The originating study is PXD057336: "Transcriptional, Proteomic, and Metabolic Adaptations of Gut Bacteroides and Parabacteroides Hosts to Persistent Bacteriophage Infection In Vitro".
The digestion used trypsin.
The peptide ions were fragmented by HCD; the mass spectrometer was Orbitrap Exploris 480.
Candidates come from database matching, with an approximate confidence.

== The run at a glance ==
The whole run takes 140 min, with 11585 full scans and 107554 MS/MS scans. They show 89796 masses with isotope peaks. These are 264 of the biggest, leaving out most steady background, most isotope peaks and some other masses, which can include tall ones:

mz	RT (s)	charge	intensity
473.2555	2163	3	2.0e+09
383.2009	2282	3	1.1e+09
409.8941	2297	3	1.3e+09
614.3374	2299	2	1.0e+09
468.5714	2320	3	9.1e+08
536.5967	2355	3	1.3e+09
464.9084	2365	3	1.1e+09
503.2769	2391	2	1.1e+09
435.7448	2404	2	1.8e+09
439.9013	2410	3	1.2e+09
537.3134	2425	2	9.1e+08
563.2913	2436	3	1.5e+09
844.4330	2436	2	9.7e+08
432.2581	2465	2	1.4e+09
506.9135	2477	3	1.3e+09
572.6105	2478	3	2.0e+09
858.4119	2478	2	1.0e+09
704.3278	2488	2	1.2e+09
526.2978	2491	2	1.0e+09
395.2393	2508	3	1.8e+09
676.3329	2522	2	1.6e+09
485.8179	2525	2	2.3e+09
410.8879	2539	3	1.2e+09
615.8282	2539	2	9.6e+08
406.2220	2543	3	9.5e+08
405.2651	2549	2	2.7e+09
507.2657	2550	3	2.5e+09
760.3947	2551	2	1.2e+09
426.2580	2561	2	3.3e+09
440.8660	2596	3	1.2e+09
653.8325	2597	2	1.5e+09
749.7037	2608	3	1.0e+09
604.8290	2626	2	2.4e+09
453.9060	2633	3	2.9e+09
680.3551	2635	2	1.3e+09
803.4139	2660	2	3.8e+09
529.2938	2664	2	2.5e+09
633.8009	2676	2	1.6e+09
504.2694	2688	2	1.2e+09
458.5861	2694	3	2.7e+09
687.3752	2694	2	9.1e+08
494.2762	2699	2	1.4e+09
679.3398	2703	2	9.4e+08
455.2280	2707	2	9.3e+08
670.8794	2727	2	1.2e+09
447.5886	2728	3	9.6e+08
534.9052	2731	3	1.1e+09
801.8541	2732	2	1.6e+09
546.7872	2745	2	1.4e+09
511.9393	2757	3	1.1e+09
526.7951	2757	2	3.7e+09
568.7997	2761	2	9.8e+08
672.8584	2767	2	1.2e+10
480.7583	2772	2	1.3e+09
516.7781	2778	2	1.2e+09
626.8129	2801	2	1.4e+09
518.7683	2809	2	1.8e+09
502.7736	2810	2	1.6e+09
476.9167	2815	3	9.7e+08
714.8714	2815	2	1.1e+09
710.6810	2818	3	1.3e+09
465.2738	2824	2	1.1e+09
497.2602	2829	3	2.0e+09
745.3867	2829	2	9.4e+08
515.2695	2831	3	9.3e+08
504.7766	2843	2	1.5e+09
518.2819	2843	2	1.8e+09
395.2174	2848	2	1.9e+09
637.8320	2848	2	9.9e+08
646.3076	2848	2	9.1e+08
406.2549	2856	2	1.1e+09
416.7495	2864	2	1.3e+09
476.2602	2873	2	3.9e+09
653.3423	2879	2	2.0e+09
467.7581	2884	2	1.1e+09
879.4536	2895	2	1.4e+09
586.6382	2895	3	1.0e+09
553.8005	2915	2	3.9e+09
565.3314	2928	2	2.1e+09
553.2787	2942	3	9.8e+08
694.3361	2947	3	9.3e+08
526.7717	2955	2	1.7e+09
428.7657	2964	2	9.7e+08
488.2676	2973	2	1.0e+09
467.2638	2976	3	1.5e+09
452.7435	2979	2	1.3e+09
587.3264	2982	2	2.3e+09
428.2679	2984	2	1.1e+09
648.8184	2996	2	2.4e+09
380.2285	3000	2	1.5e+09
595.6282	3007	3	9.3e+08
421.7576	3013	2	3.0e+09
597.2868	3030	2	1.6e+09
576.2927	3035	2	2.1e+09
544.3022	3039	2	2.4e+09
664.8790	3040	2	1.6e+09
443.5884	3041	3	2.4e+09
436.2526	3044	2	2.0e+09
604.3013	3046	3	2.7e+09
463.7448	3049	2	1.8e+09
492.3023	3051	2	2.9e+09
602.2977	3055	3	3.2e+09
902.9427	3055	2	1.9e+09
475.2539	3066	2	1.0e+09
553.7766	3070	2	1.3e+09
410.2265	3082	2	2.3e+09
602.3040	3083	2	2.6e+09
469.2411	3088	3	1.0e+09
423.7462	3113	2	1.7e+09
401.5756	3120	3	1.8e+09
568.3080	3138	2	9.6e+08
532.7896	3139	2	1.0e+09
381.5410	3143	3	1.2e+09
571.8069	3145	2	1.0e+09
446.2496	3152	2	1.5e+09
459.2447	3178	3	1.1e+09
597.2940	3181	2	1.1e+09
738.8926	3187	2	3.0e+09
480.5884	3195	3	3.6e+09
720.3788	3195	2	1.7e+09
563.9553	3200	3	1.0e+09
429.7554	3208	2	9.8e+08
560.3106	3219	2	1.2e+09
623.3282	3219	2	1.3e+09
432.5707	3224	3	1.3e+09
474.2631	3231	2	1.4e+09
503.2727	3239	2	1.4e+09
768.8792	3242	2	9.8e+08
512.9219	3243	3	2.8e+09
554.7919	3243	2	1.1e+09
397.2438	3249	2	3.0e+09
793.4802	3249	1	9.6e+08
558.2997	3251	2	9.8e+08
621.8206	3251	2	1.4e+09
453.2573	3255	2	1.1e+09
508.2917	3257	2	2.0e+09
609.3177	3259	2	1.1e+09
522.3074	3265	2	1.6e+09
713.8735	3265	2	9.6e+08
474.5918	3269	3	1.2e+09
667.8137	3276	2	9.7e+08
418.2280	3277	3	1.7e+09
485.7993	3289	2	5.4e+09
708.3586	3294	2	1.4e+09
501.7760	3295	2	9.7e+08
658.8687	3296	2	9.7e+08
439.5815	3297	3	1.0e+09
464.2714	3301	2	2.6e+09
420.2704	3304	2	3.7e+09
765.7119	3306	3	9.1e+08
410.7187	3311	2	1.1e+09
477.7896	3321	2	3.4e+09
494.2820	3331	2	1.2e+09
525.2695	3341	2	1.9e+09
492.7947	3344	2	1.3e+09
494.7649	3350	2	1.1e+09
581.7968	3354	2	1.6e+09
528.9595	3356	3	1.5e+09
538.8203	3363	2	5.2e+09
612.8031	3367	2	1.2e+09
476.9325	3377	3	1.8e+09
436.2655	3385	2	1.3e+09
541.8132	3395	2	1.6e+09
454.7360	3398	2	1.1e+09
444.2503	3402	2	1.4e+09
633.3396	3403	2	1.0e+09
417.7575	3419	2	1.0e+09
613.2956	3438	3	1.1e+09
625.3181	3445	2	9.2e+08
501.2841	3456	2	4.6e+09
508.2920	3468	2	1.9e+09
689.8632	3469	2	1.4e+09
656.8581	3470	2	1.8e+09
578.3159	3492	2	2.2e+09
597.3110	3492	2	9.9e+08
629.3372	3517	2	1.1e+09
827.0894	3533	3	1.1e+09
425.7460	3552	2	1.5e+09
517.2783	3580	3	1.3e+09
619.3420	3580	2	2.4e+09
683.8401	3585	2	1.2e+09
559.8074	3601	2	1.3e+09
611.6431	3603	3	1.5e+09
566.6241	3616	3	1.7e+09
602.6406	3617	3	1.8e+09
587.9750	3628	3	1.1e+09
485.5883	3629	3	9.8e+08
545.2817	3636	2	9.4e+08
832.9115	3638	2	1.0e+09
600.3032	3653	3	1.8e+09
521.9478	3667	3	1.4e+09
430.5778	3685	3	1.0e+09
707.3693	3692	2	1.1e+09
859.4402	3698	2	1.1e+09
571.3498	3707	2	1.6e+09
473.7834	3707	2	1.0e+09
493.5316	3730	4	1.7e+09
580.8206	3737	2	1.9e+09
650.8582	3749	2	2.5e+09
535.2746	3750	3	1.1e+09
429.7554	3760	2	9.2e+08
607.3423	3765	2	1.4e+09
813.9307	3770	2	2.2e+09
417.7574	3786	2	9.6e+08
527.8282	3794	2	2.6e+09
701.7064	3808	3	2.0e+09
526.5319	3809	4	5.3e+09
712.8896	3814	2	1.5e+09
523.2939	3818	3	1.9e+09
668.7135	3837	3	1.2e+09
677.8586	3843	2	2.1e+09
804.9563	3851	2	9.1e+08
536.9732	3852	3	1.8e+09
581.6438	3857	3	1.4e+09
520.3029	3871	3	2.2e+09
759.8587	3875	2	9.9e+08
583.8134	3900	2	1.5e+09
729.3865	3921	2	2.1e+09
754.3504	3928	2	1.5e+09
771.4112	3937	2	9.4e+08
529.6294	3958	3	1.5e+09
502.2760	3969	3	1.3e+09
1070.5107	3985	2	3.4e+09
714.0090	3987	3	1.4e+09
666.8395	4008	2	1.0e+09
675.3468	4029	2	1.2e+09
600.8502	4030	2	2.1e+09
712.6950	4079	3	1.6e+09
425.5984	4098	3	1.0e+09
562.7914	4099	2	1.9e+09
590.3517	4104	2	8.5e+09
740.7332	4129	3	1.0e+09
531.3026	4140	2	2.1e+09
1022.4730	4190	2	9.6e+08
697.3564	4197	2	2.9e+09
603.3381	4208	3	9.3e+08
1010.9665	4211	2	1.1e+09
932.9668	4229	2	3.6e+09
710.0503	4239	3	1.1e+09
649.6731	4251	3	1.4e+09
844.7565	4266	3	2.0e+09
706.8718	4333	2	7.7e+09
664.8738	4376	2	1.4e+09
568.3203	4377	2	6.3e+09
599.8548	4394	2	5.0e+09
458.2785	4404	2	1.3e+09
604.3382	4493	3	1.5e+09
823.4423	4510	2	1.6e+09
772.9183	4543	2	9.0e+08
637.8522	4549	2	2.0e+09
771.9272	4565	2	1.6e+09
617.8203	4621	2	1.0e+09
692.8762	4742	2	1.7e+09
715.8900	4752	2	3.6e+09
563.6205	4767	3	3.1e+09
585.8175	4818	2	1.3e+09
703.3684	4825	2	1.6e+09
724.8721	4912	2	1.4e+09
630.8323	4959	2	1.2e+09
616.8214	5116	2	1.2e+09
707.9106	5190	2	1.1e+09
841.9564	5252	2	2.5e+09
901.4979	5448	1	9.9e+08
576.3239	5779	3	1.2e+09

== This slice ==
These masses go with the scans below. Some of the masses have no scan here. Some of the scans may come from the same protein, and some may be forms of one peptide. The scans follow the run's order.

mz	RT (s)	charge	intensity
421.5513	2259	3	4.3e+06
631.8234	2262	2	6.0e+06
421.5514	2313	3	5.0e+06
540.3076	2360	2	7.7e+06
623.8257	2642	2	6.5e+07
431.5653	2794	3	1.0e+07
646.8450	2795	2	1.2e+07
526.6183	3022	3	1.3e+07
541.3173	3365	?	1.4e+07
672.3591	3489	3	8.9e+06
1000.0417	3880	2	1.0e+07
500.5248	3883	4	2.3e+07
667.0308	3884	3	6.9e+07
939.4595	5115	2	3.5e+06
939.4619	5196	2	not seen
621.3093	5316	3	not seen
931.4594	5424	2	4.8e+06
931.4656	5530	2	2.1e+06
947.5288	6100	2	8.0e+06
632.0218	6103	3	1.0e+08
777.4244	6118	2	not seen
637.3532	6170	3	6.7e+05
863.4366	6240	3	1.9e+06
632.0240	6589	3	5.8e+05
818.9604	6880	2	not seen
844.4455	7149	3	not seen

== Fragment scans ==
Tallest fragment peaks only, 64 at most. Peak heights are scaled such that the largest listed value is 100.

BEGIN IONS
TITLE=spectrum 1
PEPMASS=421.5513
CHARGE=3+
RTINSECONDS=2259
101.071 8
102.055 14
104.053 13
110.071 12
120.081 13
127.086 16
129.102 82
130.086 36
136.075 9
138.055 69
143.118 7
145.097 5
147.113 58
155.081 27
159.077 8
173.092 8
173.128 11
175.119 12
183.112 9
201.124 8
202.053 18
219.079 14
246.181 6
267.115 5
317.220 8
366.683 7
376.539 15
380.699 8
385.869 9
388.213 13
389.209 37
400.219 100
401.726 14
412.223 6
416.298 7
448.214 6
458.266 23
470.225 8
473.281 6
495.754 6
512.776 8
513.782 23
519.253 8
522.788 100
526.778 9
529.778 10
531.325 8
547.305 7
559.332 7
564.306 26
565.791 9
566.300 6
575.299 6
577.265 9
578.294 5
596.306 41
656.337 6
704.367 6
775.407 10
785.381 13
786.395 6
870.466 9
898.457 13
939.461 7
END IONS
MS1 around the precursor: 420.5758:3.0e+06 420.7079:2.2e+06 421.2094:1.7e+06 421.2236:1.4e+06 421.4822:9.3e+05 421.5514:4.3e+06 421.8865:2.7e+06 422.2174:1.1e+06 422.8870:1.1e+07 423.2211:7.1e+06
Fragment assignments:
y1 +K: 147.113
y3 +GI: 317.220
y5 +EE: 575.299
y7++ +AR: 401.726
y8++ +L: 458.266
y9++ +E: 522.788
y10++ +M(+15.99): 596.306
b2 +AM(+15.99): 219.079
y1-H2O: 129.102
y1-NH3: 130.086
y9-H2O++: 513.782
y10-CH4SO++: 564.306
b2-CH4SO: 155.081
parent-CH4SO+++: 400.219
immonium E: 102.055
immonium M: 104.053
Hits:
  AM(+15.99)ELAREEGIK | 99%
Source protein: 3-methyl-2-oxobutanoate dehydrogenase subunit VorB (vorB, A0A3E4ILB0, Bacteroides intestinalis)

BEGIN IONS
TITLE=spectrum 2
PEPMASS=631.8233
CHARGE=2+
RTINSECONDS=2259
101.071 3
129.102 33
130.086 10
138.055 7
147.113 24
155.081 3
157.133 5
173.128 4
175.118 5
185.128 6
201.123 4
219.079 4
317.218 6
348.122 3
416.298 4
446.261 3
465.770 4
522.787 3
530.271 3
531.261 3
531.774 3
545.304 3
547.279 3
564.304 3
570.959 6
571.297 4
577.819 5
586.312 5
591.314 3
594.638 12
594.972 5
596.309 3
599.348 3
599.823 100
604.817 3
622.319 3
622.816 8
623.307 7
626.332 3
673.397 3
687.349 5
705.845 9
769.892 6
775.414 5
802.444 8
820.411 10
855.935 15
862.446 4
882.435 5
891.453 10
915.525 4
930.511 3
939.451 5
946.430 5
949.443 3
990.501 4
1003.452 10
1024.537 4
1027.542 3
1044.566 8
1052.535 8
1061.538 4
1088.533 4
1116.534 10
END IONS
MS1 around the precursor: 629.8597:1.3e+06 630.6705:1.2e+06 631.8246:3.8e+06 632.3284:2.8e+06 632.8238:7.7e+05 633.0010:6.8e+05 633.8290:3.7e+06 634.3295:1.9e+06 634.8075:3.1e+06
Same neutral mass as scan 1, at another charge and at about the same time. The peaks in common include that scan's b2, y1, y3, y9++ and y10++.
Fragment assignments:
y1 +K: 147.113
y3 +GI: 317.218
y4 +E: 446.261
y7 +ARE: 802.444
y8 +L: 915.525
y9 +E: 1044.566
y9++: 522.787
y10++ +M(+15.99): 596.309
b2 +AM(+15.99): 219.079
b3 +E: 348.122
b8: 946.430
b9 +G: 1003.452
b10 +I: 1116.534
y1-H2O: 129.102
y1-NH3: 130.086
y9-NH3: 1027.542
y10-CH4SO++: 564.304
b2-CH4SO: 155.081
b8-CH4SO: 882.435
b9-CH4SO: 939.451
b10-CH4SO: 1052.535
a10: 1088.533
parent-CH4SO++: 599.823
parent-H2O++: 622.816
parent-NH3++: 623.307
Hits:
  AM(+15.99)ELAREEGIK | 99%
Source protein: 3-methyl-2-oxobutanoate dehydrogenase subunit VorB (vorB, A0A3E4ILB0, Bacteroides intestinalis)

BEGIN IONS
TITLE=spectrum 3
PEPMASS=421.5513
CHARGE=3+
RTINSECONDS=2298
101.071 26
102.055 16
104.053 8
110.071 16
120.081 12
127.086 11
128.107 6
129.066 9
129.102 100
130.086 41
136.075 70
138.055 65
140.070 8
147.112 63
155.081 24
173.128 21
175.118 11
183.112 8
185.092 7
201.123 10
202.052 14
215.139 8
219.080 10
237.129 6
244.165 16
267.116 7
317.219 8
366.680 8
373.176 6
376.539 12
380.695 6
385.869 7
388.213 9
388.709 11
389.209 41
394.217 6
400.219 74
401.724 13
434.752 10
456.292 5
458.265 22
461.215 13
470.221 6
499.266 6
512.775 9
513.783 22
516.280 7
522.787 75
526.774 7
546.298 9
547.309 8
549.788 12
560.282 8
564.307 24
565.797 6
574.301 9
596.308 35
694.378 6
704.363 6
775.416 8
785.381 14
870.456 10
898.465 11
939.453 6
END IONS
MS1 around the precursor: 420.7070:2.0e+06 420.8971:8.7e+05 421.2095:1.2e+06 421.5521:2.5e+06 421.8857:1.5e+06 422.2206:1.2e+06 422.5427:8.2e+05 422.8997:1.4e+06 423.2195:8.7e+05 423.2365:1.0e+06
Same precursor as scan 1. The peaks in common include that scan's b2, y1, y3, y7++, y8++, y9++ and y10++.
Fragment assignments:
y1 +K: 147.112
y3 +GI: 317.219
y7++: 401.724
y8++ +L: 458.265
y9++ +E: 522.787
y10++ +M(+15.99): 596.308
b2 +AM(+15.99): 219.080
y1-H2O: 129.102
y1-NH3: 130.086
y9-H2O++: 513.783
y10-CH4SO++: 564.307
b2-CH4SO: 155.081
b9-CH4SO: 939.453
parent-CH4SO+++: 400.219
immonium E: 102.055
immonium M: 104.053
Hits:
  AM(+15.99)ELAREEGIK | 99%
Source protein: 3-methyl-2-oxobutanoate dehydrogenase subunit VorB (vorB, A0A3E4ILB0, Bacteroides intestinalis)

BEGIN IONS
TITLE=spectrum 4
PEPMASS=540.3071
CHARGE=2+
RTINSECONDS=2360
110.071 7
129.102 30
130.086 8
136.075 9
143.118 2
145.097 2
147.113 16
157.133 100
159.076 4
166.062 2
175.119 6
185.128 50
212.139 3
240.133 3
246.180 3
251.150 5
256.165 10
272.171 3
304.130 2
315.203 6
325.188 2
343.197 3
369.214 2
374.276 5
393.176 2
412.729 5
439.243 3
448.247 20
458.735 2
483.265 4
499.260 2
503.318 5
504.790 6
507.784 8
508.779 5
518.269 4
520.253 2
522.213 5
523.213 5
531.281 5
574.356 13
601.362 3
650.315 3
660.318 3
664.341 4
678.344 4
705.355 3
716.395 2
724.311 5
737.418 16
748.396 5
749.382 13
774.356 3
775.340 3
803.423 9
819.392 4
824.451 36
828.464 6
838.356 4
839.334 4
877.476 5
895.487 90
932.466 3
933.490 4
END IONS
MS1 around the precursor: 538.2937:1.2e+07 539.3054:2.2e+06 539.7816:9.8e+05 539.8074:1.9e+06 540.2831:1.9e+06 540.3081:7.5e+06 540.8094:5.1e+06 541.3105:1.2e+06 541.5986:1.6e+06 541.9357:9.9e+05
Fragment assignments:
y1 +K: 147.113
y2 +V: 246.180
y3 +K: 374.276
y4 +E: 503.318
y5 +A: 574.356
y6 +Y: 737.418
y6++: 369.214
y7 +S: 824.451
y7++: 412.729
y8 +A: 895.487
y8++: 448.247
y9++ +I: 504.790
b2 +AI: 185.128
b3 +A: 256.165
b4 +S: 343.197
y1-H2O: 129.102
y1-NH3: 130.086
y8-H2O: 877.476
y8-H2O++: 439.243
b4-H2O: 325.188
a2: 157.133
a4: 315.203
internal AS: 159.076
internal ASYA: 393.176
immonium Y: 136.075
Hits:
  AIASYAEKVK | 99%
Source protein: 3-methyl-2-oxobutanoate dehydrogenase subunit VorB (vorB, A0A3E4ILB0, Bacteroides intestinalis)

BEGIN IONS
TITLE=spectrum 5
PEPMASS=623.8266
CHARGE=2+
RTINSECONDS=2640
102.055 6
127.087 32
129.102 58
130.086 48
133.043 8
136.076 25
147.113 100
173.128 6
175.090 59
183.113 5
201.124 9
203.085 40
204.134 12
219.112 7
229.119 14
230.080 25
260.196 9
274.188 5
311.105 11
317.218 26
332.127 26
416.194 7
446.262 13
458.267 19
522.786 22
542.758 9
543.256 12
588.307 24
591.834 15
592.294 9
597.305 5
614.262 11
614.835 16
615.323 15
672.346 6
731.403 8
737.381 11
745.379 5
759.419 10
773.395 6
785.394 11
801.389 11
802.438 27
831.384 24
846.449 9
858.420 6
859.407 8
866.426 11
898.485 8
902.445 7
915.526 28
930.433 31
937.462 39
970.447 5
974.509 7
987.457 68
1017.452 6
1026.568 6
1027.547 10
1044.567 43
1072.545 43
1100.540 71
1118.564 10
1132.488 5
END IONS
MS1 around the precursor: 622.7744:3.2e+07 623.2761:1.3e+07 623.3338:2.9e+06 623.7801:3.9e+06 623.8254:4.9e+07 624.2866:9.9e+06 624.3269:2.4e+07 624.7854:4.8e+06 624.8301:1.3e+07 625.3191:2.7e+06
Compared with scan 2, the neutral mass is about 15.99 Da lighter. Recurring here: scan 2's y1, y3, y4, y7, y8, y9 and y9++. Moved by the same mass: scan 2's b2 to 203.085, b3 to 332.127, b8 to 930.433, b9 to 987.457, b10 to 1100.540.
Fragment assignments:
y1 +K: 147.113
y2 +I: 260.196
y3 +G: 317.218
y4 +E: 446.262
y6 +RE: 731.403
y7 +A: 802.438
y8 +L: 915.526
y8++: 458.267
y9 +E: 1044.567
y9++: 522.786
y10++ +M: 588.307
b2 +AM: 203.085
b3 +E: 332.127
b6 +LAR: 672.346
b7 +E: 801.389
b8 +E: 930.433
b9 +G: 987.457
b10 +I: 1100.540
y1-H2O: 129.102
y1-NH3: 130.086
y9-NH3: 1027.547
a2: 175.090
a7: 773.395
a8: 902.445
a10: 1072.545
immonium E: 102.055
Hits:
  AMELAREEGIK | 99%
Source protein: 3-methyl-2-oxobutanoate dehydrogenase subunit VorB (vorB, A0A3E4ILB0, Bacteroides intestinalis)

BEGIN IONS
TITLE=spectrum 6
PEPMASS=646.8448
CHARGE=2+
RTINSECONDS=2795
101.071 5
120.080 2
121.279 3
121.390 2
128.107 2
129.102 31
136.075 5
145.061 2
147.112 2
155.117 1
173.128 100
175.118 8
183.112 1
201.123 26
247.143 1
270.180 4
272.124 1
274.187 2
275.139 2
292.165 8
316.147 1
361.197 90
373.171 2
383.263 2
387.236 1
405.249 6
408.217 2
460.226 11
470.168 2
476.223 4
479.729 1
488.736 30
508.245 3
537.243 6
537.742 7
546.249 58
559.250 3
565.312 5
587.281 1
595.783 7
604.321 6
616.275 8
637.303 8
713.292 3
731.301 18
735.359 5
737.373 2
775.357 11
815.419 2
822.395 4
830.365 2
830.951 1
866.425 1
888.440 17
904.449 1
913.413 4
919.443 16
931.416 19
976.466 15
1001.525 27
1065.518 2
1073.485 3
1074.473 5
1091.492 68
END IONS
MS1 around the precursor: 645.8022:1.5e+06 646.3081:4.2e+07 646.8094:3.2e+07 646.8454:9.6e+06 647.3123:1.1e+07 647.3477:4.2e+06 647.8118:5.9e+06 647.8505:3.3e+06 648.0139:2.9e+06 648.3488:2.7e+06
Fragment assignments:
y1 +R: 175.118
y2 +V: 274.187
y6: 775.357
y7 +I: 888.440
y8 +L: 1001.525
y9++ +K: 565.312
b2 +YK: 292.165
b3 +L: 405.249
b2-NH3: 275.139
b3-H2O: 387.236
immonium Y: 136.075
Hits:
  YKLIEENEVR | 90%
Source protein: 3-methyl-2-oxobutanoate dehydrogenase subunit VorB (vorB, A0A3E4ILB0, Bacteroides intestinalis)

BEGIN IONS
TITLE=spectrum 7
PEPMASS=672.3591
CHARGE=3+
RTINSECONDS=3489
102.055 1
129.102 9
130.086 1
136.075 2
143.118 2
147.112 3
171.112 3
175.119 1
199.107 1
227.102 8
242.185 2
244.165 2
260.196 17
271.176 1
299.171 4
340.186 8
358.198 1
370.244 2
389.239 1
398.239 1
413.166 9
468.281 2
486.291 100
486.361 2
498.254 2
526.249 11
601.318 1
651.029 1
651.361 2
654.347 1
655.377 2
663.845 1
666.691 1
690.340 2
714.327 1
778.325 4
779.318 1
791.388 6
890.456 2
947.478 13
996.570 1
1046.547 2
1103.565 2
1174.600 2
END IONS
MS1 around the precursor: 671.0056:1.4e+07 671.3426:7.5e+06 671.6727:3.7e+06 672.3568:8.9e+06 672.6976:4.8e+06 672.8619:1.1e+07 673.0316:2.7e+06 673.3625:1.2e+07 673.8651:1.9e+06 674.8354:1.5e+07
Fragment assignments:
y1 +K: 147.112
y6: 778.325
b9: 996.570
y1-H2O: 129.102
y1-NH3: 130.086
y6-CH4SO: 714.327
parent-CH4SO+++: 651.029
parent-NH3+++: 666.691
immonium E: 102.055
parent-CH4SO+++ iso1: 651.361
Hits:
  KPNIITSLELKPEEM(+15.99)EK | 60%
Source protein: 3-methyl-2-oxobutanoate dehydrogenase subunit VorB (vorB, A0A3E4ILB0, Bacteroides intestinalis), if the peptide is right
Likely co-fragmented peptide: VAAGVGVTADTLDR, 2+, precursor 672.86. Ions: b2 171.112, y1 175.119, b4 299.171, b5 398.239, b8 655.377, y6 690.340, y7 791.388, y8 890.456, y9 947.478, y10 1046.547, y11 1103.565, y12 1174.600

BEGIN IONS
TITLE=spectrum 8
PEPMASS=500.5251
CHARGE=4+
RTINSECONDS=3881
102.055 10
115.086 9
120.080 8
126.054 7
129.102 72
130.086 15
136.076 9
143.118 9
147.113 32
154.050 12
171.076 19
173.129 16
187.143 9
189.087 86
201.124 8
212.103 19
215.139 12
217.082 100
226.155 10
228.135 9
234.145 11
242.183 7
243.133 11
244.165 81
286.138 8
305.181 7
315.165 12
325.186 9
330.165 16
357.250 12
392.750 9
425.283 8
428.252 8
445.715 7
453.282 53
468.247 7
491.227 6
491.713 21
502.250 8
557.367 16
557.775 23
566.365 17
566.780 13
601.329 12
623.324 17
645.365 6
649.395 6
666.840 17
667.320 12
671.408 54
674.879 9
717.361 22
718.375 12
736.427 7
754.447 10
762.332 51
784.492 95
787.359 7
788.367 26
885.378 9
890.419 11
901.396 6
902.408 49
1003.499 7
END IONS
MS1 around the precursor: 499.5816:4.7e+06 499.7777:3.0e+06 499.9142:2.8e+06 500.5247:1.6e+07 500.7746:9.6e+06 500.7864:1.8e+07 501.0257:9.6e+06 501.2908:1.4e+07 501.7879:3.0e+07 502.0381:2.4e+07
Fragment assignments:
y1 +K: 147.113
y6: 762.332
y7 +K: 890.419
y7++: 445.715
y8 +L: 1003.499
y9++ +E: 566.780
y10++ +L: 623.324
y11++ +S: 666.840
y12++ +T: 717.361
b2 +KP: 226.155
b4 +NI: 453.282
b5 +I: 566.365
b7 +TS: 754.447
y1-H2O: 129.102
y1-NH3: 130.086
y9-H2O++: 557.775
b6-H2O: 649.395
b7-H2O: 736.427
a4: 425.283
internal PNI: 325.186
immonium E: 102.055
Hits:
  KPNIITSLELKPEEMEK | 99%
Source protein: 3-methyl-2-oxobutanoate dehydrogenase subunit VorB (vorB, A0A3E4ILB0, Bacteroides intestinalis)
Likely co-fragmented peptide: SELNSLLPK, 2+, precursor 500.79. Ions: b2 217.082, y2 244.165, b3 330.165, y3 357.250, y5 557.367, y6 671.408, y7 784.492

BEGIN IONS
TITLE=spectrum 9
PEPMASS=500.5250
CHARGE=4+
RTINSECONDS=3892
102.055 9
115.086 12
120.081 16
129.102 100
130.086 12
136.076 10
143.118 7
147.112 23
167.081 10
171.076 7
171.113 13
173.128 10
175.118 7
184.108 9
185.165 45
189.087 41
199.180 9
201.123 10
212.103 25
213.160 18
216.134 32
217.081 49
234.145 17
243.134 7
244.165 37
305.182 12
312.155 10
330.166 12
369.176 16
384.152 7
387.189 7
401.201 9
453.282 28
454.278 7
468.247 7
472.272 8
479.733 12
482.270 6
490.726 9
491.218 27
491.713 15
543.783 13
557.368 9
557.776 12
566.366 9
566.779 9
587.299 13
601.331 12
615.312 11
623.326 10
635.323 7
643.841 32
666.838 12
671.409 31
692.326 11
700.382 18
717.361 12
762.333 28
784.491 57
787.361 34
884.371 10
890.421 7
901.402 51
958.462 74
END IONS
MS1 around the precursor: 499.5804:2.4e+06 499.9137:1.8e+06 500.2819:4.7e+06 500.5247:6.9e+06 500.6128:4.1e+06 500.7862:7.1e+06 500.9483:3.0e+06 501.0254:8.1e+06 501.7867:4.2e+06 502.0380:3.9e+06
The same precursor as scan 8 and at about the same time. Shared peaks include scan 8's b5, y1, y6, y7, y9++, y10++, y11++ and y12++.
Fragment assignments:
y1 +K: 147.112
y6: 762.333
y7 +K: 890.421
y9++ +EL: 566.779
y10++ +L: 623.326
y11++ +S: 666.838
y12++ +T: 717.361
b4: 453.282
b5 +I: 566.366
y1-H2O: 129.102
y1-NH3: 130.086
y9-H2O++: 557.776
immonium E: 102.055
Hits:
  KPNIITSLELKPEEMEK | 90%
Source protein: 3-methyl-2-oxobutanoate dehydrogenase subunit VorB (vorB, A0A3E4ILB0, Bacteroides intestinalis)
Likely co-fragmented peptide: SELNSLLPK, 2+, precursor 500.79. Ions: b2 217.081, y2 244.165, b3 330.166, y5 557.368, y6 671.409, y7 784.491

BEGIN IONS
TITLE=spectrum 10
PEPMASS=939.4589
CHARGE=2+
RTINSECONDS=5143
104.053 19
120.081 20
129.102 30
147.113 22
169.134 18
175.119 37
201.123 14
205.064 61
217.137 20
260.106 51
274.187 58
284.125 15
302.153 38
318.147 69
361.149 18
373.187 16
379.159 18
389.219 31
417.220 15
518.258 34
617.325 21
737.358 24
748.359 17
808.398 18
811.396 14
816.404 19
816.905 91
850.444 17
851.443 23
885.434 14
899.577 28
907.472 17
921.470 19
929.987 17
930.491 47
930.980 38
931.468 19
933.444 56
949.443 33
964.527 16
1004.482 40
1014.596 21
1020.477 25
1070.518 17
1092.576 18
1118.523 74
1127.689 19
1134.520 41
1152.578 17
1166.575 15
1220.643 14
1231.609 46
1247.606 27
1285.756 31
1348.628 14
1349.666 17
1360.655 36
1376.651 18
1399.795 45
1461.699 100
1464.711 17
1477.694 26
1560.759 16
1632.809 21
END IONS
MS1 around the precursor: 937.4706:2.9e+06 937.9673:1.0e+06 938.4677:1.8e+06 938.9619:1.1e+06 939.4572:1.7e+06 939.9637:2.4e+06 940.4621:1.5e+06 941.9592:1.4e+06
Fragment assignments:
y1 +R: 175.119
y2 +V: 274.187
y3 +D: 389.219
y5 +VE: 617.325
y6 +M: 748.359
y8 +GQ: 933.444
y9 +A: 1004.482
y10 +N: 1118.523
y11 +L: 1231.609
y13 +TE: 1461.699
y14 +V: 1560.759
b2 +GM(+15.99): 205.064
b3 +L: 318.147
b4 +V: 417.220
b5 +T: 518.258
b13: 1360.655
immonium M: 104.053
Hits:
  GM(+15.99)LVTELNAGQMVEDVR | 99%
Source protein: 3-methyl-2-oxobutanoate dehydrogenase subunit VorB (vorB, A0A3E4ILB0, Bacteroides intestinalis)

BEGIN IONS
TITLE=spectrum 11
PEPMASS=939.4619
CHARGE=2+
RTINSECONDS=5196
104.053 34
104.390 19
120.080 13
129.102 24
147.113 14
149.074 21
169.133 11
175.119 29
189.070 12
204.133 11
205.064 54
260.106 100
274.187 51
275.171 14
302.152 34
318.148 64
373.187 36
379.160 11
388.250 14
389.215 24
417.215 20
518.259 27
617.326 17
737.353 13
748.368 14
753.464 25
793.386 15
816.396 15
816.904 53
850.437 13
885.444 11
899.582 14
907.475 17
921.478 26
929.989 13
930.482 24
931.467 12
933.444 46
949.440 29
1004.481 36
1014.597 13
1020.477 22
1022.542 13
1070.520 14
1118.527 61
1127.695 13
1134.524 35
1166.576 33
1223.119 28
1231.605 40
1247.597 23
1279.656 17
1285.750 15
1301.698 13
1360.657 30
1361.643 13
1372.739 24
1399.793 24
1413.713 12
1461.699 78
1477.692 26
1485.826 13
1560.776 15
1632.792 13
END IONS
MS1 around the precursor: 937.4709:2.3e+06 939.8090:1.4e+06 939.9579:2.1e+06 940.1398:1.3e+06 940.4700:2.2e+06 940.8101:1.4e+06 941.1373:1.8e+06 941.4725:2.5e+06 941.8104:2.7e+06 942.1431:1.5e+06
Same precursor as scan 10. Shared peaks include that scan's y5, y6, y8, y9, y10, y11, y13 and y14.
Fragment assignments:
y1 +R: 175.119
y2 +V: 274.187
y3 +D: 389.215
y5 +VE: 617.326
y6 +M: 748.368
y8 +GQ: 933.444
y9 +A: 1004.481
y10 +N: 1118.527
y11 +L: 1231.605
y13 +TE: 1461.699
y14 +V: 1560.776
b2 +GM(+15.99): 205.064
b3 +L: 318.148
b4 +V: 417.215
b5 +T: 518.259
b13: 1360.657
immonium M: 104.053
Hits:
  GM(+15.99)LVTELNAGQMVEDVR | 99%
Source protein: 3-methyl-2-oxobutanoate dehydrogenase subunit VorB (vorB, A0A3E4ILB0, Bacteroides intestinalis)

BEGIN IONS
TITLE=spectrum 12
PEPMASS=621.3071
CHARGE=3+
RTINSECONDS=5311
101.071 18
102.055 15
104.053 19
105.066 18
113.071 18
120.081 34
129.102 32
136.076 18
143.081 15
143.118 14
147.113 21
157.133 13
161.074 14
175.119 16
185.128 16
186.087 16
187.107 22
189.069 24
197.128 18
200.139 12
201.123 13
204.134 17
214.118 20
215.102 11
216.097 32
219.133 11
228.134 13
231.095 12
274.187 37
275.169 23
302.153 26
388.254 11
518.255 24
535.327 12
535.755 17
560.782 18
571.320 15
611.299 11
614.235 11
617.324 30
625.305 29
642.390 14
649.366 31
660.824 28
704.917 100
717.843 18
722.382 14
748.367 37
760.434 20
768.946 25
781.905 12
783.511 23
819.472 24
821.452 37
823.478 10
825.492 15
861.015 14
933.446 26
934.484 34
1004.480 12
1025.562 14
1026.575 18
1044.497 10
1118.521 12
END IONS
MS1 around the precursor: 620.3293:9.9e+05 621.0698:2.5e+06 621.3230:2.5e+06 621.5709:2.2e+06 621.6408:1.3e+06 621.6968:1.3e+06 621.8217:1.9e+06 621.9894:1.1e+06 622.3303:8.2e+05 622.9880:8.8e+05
Against scan 10, the neutral mass is about 16.00 Da lighter. Recurring here: scan 10's y1, y2, y5, y6, y8, y9 and y10.
Fragment assignments:
y1 +R: 175.119
y2 +V: 274.187
y4 +ED: 518.255
y5 +V: 617.324
y6 +M: 748.367
y8 +GQ: 933.446
y9 +A: 1004.480
y10 +N: 1118.521
b2 +GM: 189.069
b3 +L: 302.153
a2: 161.074
immonium Q: 101.071
immonium E: 102.055
immonium M: 104.053
Hits:
  GMLVTELNAGQMVEDVR | 99%
Source protein: 3-methyl-2-oxobutanoate dehydrogenase subunit VorB (vorB, A0A3E4ILB0, Bacteroides intestinalis)
Likely co-fragmented peptide: VDHKLEVPSDEANLDGLNFLAGK, 4+, precursor 621.07. Ions: y1 147.113, y2 204.134, b2 215.102, y3 275.169, y4 388.254, y6 649.366, b6 722.382, y8 819.472, b7 821.452

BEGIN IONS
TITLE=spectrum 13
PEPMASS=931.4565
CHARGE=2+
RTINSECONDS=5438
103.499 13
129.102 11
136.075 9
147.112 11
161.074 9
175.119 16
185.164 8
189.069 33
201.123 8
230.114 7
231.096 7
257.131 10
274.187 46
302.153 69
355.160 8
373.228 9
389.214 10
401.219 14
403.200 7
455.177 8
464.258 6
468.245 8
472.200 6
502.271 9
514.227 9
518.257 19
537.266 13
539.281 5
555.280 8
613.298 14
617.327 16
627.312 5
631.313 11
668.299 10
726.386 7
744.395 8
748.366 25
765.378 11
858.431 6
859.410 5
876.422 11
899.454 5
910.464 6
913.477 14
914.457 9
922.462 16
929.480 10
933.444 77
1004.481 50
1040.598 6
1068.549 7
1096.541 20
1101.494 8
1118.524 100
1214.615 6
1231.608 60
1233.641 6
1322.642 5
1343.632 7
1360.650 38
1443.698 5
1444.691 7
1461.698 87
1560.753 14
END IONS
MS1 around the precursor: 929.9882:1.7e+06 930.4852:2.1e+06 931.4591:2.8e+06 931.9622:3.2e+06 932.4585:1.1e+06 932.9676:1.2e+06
The same neutral mass as scan 12, in a different charge state, but 2 min later. Recurring here: that scan's y1, y2, y4, y5, y6, y8, y9 and y10.
Fragment assignments:
y1 +R: 175.119
y2 +V: 274.187
y3 +D: 389.214
y4 +E: 518.257
y5 +V: 617.327
y6 +M: 748.366
y7 +Q: 876.422
y8 +G: 933.444
y9 +A: 1004.481
y10 +N: 1118.524
y11 +L: 1231.608
y12 +E: 1360.650
y13 +T: 1461.698
y14 +V: 1560.753
b2 +GM: 189.069
b3 +L: 302.153
b4 +V: 401.219
b5 +T: 502.271
b6 +E: 631.313
b7 +L: 744.395
b8 +N: 858.431
b9 +A: 929.480
y10-NH3: 1101.494
y12-NH3: 1343.632
y13-H2O: 1443.698
b6-H2O: 613.298
b7-H2O: 726.386
b11-H2O: 1096.541
a2: 161.074
a4: 373.228
parent-H2O++: 922.462
internal VT: 201.123
internal TE: 231.096
y13-H2O iso1: 1444.691
Hits:
  GMLVTELNAGQMVEDVR | 99%
Source protein: 3-methyl-2-oxobutanoate dehydrogenase subunit VorB (vorB, A0A3E4ILB0, Bacteroides intestinalis)

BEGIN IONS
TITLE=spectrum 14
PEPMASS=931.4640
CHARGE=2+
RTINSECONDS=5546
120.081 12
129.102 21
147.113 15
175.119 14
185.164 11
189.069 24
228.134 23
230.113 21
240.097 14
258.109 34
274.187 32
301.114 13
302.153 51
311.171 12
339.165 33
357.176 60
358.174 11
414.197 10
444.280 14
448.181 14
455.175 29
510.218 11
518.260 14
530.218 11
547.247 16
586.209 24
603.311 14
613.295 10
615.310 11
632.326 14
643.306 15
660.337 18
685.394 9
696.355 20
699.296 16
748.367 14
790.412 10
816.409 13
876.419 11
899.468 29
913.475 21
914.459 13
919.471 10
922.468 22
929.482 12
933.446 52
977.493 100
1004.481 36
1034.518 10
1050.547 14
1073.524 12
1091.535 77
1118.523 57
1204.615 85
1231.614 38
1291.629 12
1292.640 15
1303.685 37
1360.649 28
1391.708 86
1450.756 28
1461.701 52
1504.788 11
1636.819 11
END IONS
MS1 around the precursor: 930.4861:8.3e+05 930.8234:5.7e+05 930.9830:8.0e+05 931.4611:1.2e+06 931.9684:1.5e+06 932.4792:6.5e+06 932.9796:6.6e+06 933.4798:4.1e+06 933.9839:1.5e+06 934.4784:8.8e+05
The same neutral mass as scan 12, at another charge, but 4 min later. Recurring here: that scan's b3, y1, y2, y4, y6, y8, y9 and y10.
Fragment assignments:
y1 +R: 175.119
y2 +V: 274.187
y4 +ED: 518.260
y6 +MV: 748.367
y7 +Q: 876.419
y8 +G: 933.446
y9 +A: 1004.481
y10 +N: 1118.523
y11 +L: 1231.614
y12 +E: 1360.649
y13 +T: 1461.701
b2 +GM: 189.069
b3 +L: 302.153
b9: 929.482
b6-H2O: 613.295
internal ELN-H2O: 339.165
internal ELN: 357.176
Hits:
  GMLVTELNAGQMVEDVR | 99%
Source protein: 3-methyl-2-oxobutanoate dehydrogenase subunit VorB (vorB, A0A3E4ILB0, Bacteroides intestinalis)

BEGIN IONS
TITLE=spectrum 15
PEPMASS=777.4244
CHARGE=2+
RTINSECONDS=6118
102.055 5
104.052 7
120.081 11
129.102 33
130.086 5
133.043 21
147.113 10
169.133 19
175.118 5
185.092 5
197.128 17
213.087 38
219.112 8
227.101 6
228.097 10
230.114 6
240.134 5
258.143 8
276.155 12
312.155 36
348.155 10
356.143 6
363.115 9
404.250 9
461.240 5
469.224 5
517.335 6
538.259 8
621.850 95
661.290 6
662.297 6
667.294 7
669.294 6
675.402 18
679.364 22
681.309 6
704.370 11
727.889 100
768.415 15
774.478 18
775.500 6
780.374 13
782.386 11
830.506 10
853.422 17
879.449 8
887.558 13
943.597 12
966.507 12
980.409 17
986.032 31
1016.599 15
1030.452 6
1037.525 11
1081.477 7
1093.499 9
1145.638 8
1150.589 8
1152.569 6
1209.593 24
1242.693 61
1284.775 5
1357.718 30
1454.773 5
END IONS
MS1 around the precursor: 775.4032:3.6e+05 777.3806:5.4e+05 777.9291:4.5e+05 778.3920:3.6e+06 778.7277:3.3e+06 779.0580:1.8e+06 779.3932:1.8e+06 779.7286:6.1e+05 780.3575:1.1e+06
Fragment assignments:
y1 +K: 147.113
y2 +E: 276.155
y3 +K: 404.250
y4 +L: 517.335
y6 +SA: 675.402
y7 +V: 774.478
y8 +I: 887.558
y9 +E: 1016.599
y10 +E: 1145.638
y11 +P: 1242.693
y11++: 621.850
y12 +D: 1357.718
y12++: 679.364
y13 +P: 1454.773
y13++: 727.889
b2 +VP: 197.128
b3 +D: 312.155
b6 +PEE: 667.294
b7 +I: 780.374
b8 +V: 879.449
b11 +SAL: 1150.589
b13++ +KE: 704.370
y1-H2O: 129.102
y1-NH3: 130.086
y2-H2O: 258.143
a2: 169.133
parent-H2O++: 768.415
internal PD-CO: 185.092
internal PD: 213.087
internal PE: 227.101
internal PEE: 356.143
internal PDPEEI: 681.309
immonium E: 102.055
Hits:
  VPDPEEIVSALKEK | 99%
Source protein: 3-methyl-2-oxobutanoate dehydrogenase subunit VorB (vorB, A0A3E4ILB0, Bacteroides intestinalis)

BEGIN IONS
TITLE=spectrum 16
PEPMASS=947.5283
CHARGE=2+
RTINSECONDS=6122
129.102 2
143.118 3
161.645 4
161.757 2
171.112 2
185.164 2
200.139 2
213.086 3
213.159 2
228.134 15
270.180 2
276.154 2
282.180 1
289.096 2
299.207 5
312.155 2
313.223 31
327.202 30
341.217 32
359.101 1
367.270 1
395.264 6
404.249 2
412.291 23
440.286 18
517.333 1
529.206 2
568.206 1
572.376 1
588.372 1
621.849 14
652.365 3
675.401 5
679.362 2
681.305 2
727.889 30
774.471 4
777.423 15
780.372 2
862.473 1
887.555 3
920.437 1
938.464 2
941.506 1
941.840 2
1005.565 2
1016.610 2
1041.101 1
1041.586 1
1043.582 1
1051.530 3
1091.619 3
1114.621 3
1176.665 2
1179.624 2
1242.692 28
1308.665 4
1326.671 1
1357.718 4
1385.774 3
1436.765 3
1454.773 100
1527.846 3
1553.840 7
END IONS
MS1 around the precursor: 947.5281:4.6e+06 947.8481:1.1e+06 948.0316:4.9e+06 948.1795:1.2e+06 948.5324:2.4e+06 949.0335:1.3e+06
Compared with scan 15, this peptide measures about 340.21 Da heavier. Recurring here: scan 15's y7, y8, y11, y11++, y12, y12++, y13 and y13++. Shifted by that mass: scan 15's b3 to 652.365 (b7 here).
Fragment assignments:
y2 +EK: 276.154
y3 +K: 404.249
y4 +L: 517.333
y5 +A: 588.372
y6 +S: 675.401
y7 +V: 774.471
y8 +I: 887.555
y11 +PEE: 1242.692
y11++: 621.849
y12 +D: 1357.718
y12++: 679.362
y13 +P: 1454.773
y13++: 727.889
y14 +V: 1553.840
y14++: 777.423
y16++ +GI: 862.473
b2 +LG: 171.112
b3 +G: 228.134
b4 +I: 341.217
b5 +V: 440.286
b7 +PD: 652.365
y1-H2O: 129.102
y13-H2O: 1436.765
a2: 143.118
a3: 200.139
a4: 313.223
a5: 412.291
internal IV-CO: 185.164
internal PD: 213.086
internal IV: 213.159
internal GIV: 270.180
internal VPD: 312.155
internal GGIV: 327.202
internal PDPEEI: 681.305
Hits:
  LGGIVPDPEEIVSALKEK | 99%
Source protein: 3-methyl-2-oxobutanoate dehydrogenase subunit VorB (vorB, A0A3E4ILB0, Bacteroides intestinalis)

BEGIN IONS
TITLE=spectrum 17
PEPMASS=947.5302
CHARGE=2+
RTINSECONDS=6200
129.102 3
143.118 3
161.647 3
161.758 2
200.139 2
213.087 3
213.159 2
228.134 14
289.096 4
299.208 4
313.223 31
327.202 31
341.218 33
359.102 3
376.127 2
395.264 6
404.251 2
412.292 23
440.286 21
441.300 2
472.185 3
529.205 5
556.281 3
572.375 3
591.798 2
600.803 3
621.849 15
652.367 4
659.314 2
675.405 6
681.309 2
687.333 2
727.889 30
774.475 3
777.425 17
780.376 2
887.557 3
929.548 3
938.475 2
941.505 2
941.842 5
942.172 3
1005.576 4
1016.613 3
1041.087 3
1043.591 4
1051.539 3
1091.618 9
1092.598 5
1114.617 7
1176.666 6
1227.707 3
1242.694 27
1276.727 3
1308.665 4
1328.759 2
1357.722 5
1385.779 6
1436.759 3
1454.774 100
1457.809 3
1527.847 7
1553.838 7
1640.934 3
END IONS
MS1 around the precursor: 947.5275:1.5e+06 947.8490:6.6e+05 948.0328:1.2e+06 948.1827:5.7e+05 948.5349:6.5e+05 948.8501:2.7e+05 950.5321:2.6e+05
The same precursor as scan 16. The peaks in common include scan 16's y8, y11, y11++, y12, y13, y13++, y14 and y14++.
Fragment assignments:
y3 +KEK: 404.251
y6 +SAL: 675.405
y7 +V: 774.475
y8 +I: 887.557
y11 +PEE: 1242.694
y11++: 621.849
y12 +D: 1357.722
y13 +P: 1454.774
y13++: 727.889
y14 +V: 1553.838
y14++: 777.425
b3 +LGG: 228.134
b4 +I: 341.218
b5 +V: 440.286
b7 +PD: 652.367
y1-H2O: 129.102
y13-H2O: 1436.759
a2: 143.118
a3: 200.139
a4: 313.223
a5: 412.292
internal PD: 213.087
internal IV: 213.159
internal GGIV: 327.202
internal PDPEEI: 681.309
Hits:
  LGGIVPDPEEIVSALKEK | 99%
Source protein: 3-methyl-2-oxobutanoate dehydrogenase subunit VorB (vorB, A0A3E4ILB0, Bacteroides intestinalis)

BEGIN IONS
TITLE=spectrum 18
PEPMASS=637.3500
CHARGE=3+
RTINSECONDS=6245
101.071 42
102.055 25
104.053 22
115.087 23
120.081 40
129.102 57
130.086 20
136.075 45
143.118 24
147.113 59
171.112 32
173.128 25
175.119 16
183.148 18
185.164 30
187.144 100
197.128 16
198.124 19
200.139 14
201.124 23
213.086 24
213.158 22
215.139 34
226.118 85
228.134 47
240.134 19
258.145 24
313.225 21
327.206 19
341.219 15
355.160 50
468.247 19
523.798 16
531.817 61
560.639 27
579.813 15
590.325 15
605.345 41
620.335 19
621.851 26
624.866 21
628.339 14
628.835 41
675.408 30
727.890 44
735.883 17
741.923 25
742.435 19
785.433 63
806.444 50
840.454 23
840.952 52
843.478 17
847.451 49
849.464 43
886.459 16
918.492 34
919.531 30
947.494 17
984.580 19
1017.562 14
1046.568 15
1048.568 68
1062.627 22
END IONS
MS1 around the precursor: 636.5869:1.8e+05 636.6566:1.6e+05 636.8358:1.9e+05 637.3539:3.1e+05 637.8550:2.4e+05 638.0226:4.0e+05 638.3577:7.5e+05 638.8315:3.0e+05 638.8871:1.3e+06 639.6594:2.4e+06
Fragment assignments:
y1 +K: 147.113
y6: 675.408
y11++: 621.851
y13++ +P(+15.99)D: 735.883
y14++ +V: 785.433
b2 +LG: 171.112
b3 +G: 228.134
b4 +I: 341.219
y1-H2O: 129.102
y1-NH3: 130.086
y2-H2O: 258.145
a2: 143.118
a3: 200.139
a4: 313.225
immonium E: 102.055
Hits:
  LGGIVP(+15.99)DPEEIVSALKEK | 35%
Source protein: 3-methyl-2-oxobutanoate dehydrogenase subunit VorB (vorB, A0A3E4ILB0, Bacteroides intestinalis), if the peptide is right

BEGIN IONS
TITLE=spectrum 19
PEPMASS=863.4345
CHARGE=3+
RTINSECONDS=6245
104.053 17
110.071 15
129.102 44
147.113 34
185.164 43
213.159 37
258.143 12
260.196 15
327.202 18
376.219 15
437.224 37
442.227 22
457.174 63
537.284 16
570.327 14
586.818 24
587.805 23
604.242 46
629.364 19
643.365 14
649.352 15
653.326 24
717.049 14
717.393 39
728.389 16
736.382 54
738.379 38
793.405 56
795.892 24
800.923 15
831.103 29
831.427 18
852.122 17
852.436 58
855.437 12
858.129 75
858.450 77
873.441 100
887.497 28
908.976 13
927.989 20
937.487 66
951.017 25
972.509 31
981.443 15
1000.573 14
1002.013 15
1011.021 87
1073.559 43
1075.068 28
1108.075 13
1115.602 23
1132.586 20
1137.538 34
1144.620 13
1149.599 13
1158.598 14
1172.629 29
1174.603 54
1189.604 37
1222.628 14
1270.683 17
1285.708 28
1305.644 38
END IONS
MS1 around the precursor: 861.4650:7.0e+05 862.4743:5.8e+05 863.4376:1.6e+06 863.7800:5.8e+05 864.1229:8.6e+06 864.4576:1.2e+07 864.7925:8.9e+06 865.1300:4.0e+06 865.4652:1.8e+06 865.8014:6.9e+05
Fragment assignments: nothing assigned
Hits: no peptide assigned
A peptide near this m/z would explain some peaks: VLNDKFGILDGLMTTVHSTTATQK, 3+, precursor 864.12. Ions: y1 147.113, b2 213.159, b3 327.202, y3 376.219, b4 442.227, b5 570.327, y6 649.352, b6 717.393, y7 736.382, y8 873.441, b8 887.497, y9 972.509, y10 1073.559, b10 1115.602, b11 1172.629, y11 1174.603, b12 1285.708, y12 1305.644

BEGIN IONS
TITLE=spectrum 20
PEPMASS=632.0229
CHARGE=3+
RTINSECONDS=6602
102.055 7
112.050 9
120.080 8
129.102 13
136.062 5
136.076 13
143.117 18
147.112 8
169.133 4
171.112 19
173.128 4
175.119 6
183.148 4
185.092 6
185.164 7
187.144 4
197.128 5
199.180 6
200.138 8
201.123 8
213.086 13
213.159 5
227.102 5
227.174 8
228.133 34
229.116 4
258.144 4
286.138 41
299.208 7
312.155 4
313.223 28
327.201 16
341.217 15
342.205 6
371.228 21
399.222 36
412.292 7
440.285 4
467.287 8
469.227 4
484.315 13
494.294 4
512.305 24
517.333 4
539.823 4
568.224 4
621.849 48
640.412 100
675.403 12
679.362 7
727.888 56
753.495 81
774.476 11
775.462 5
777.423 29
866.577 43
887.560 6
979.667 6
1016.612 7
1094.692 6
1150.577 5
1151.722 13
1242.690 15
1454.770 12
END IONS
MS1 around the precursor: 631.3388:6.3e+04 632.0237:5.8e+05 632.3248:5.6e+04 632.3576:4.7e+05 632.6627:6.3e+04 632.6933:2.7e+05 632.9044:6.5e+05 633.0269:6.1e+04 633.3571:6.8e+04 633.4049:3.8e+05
Same neutral mass as scan 17, at another charge, but 7 min later. Shared peaks include that scan's y6, y7, y8, y11, y11++, y13, y13++ and y14++.
Fragment assignments:
y1 +K: 147.112
y4 +LKE: 517.333
y6 +SA: 675.403
y7 +V: 774.476
y8 +I: 887.560
y11 +PEE: 1242.690
y11++: 621.849
y12++ +D: 679.362
y13 +P: 1454.770
y13++: 727.888
y14++ +V: 777.423
b2 +LG: 171.112
b3 +G: 228.133
b4 +I: 341.217
b5 +V: 440.285
y1-H2O: 129.102
y2-H2O: 258.144
a2: 143.117
a3: 200.138
a4: 313.223
a5: 412.292
internal VPD: 312.155
internal GGIV: 327.201
internal LKE: 371.228
internal PEEI: 469.227
internal PDPEE: 568.224
immonium E: 102.055
Hits:
  LGGIVPDPEEIVSALKEK | 99%
Source protein: 3-methyl-2-oxobutanoate dehydrogenase subunit VorB (vorB, A0A3E4ILB0, Bacteroides intestinalis)
Likely co-fragmented peptide: IGDLILPIAAIR, 2+, precursor 632.90. Ions: y1 175.119, b3 286.138, b4 399.222, b5 512.305, y6 640.412, y7 753.495, y8 866.577, y9 979.667, y10 1094.692

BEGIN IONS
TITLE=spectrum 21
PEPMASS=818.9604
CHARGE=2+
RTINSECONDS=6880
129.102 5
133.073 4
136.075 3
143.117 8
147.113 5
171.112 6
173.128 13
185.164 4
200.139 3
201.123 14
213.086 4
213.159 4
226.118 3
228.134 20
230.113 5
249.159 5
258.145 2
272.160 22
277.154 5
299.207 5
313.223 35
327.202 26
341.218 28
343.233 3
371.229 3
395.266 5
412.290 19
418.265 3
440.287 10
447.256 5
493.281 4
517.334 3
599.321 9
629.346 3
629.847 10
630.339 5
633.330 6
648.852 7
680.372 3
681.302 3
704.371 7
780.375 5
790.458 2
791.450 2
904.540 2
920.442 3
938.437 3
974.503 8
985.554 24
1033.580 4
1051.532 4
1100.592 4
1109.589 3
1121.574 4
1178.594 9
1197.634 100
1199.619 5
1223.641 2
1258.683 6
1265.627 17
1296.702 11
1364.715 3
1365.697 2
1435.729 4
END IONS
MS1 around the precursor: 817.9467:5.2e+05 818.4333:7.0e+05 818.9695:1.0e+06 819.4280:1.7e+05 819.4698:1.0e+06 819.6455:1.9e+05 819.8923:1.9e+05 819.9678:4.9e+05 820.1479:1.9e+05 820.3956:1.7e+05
Compared with scan 16, this peptide measures about 257.14 Da lighter. Recurring here: that scan's b2, b3, b4 and b5. Shifted by that mass, divided by the ion's charge: that scan's y3 to 147.113 (y1 here), y6 to 418.265 (y4 here), y7 to 517.334 (y5 here), y11 to 985.554 (y9 here), y11++ to 493.281 (y9++ here).
Fragment assignments:
y1 +K: 147.113
y4 +SAL: 418.265
y5 +V: 517.334
y9: 985.554
y9++: 493.281
y11 +PD: 1197.634
y11++: 599.321
y12 +V: 1296.702
y12++: 648.852
b2 +LG: 171.112
b3 +G: 228.134
b4 +I: 341.218
b5 +V: 440.287
y1-H2O: 129.102
y3-H2O: 313.223
a2: 143.117
a3: 200.139
a5: 412.290
internal IV-CO: 185.164
internal PD: 213.086
internal IV: 213.159
internal VSA: 258.145
internal SAL: 272.160
internal GGIV: 327.202
internal IVSA: 371.229
Hits:
  LGGIVPDPEEIVSALK | 99%
Source protein: 3-methyl-2-oxobutanoate dehydrogenase subunit VorB (vorB, A0A3E4ILB0, Bacteroides intestinalis)

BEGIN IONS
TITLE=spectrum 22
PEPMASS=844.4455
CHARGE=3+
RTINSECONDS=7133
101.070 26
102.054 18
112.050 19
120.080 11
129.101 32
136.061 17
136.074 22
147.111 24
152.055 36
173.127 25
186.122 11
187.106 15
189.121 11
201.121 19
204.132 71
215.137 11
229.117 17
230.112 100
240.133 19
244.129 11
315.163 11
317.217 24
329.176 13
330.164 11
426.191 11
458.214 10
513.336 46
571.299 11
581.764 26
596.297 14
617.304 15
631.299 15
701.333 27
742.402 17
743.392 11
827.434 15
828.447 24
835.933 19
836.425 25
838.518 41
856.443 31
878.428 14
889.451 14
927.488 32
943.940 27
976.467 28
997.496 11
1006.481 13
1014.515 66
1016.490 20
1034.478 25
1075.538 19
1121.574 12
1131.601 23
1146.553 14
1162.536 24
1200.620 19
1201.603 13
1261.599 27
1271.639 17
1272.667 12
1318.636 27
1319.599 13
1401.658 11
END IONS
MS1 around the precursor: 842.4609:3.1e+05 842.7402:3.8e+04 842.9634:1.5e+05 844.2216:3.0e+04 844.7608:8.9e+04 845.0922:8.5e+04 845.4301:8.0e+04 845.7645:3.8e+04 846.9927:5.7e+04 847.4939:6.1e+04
Fragment assignments: nothing assigned
Hits: no confident match
A peptide near this m/z would explain some peaks: VGDNYDKIEQVASVSANNDPVIGK, 3+, precursor 844.76. Ions: y1 147.111, y2 204.132, y3 317.217, y5 513.336, y9 927.488, y10 1014.515, b9 1034.478, b10 1162.536, y12 1200.620, b11 1261.599

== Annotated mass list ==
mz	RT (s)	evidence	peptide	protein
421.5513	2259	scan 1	AM(+15.99)ELAREEGIK	vorB
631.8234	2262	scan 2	AM(+15.99)ELAREEGIK	vorB
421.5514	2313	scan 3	AM(+15.99)ELAREEGIK	vorB
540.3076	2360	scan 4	AIASYAEKVK	vorB
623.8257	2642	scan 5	AMELAREEGIK	vorB
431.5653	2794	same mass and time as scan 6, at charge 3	YKLIEENEVR	vorB
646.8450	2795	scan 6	YKLIEENEVR	vorB
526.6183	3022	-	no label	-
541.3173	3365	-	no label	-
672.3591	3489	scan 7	KPNIITSLELKPEEM(+15.99)EK (uncertain)	vorB, if the peptide is right
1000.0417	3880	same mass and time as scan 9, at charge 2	KPNIITSLELKPEEMEK	vorB
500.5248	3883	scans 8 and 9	KPNIITSLELKPEEMEK	vorB
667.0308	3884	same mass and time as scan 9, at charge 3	KPNIITSLELKPEEMEK	vorB
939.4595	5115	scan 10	GM(+15.99)LVTELNAGQMVEDVR	vorB
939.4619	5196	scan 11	GM(+15.99)LVTELNAGQMVEDVR	vorB
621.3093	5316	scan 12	GMLVTELNAGQMVEDVR	vorB
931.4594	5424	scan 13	GMLVTELNAGQMVEDVR	vorB
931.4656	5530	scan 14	GMLVTELNAGQMVEDVR	vorB
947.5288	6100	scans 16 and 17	LGGIVPDPEEIVSALKEK	vorB
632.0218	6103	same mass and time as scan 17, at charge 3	LGGIVPDPEEIVSALKEK	vorB
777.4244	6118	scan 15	VPDPEEIVSALKEK	vorB
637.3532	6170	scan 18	LGGIVP(+15.99)DPEEIVSALKEK (only a guess)	vorB, if the peptide is right
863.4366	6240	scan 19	no label	-
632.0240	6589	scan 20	LGGIVPDPEEIVSALKEK	vorB
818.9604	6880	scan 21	LGGIVPDPEEIVSALK	vorB
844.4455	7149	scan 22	no label	-

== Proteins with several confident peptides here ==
- Scans 1, 2, 3, 4, 5, 6, 8, 9, 10, 11, 12, 13, 14, 15, 16, 17, 20 and 21: 8 peptides of 3-methyl-2-oxobutanoate dehydrogenase subunit VorB (vorB, A0A3E4ILB0, Bacteroides intestinalis). These scans cover residues 213-229, 238-247, 273-283, 299-325 and 340-357 of its 361 residues. Scans 7 and 18 may belong here too.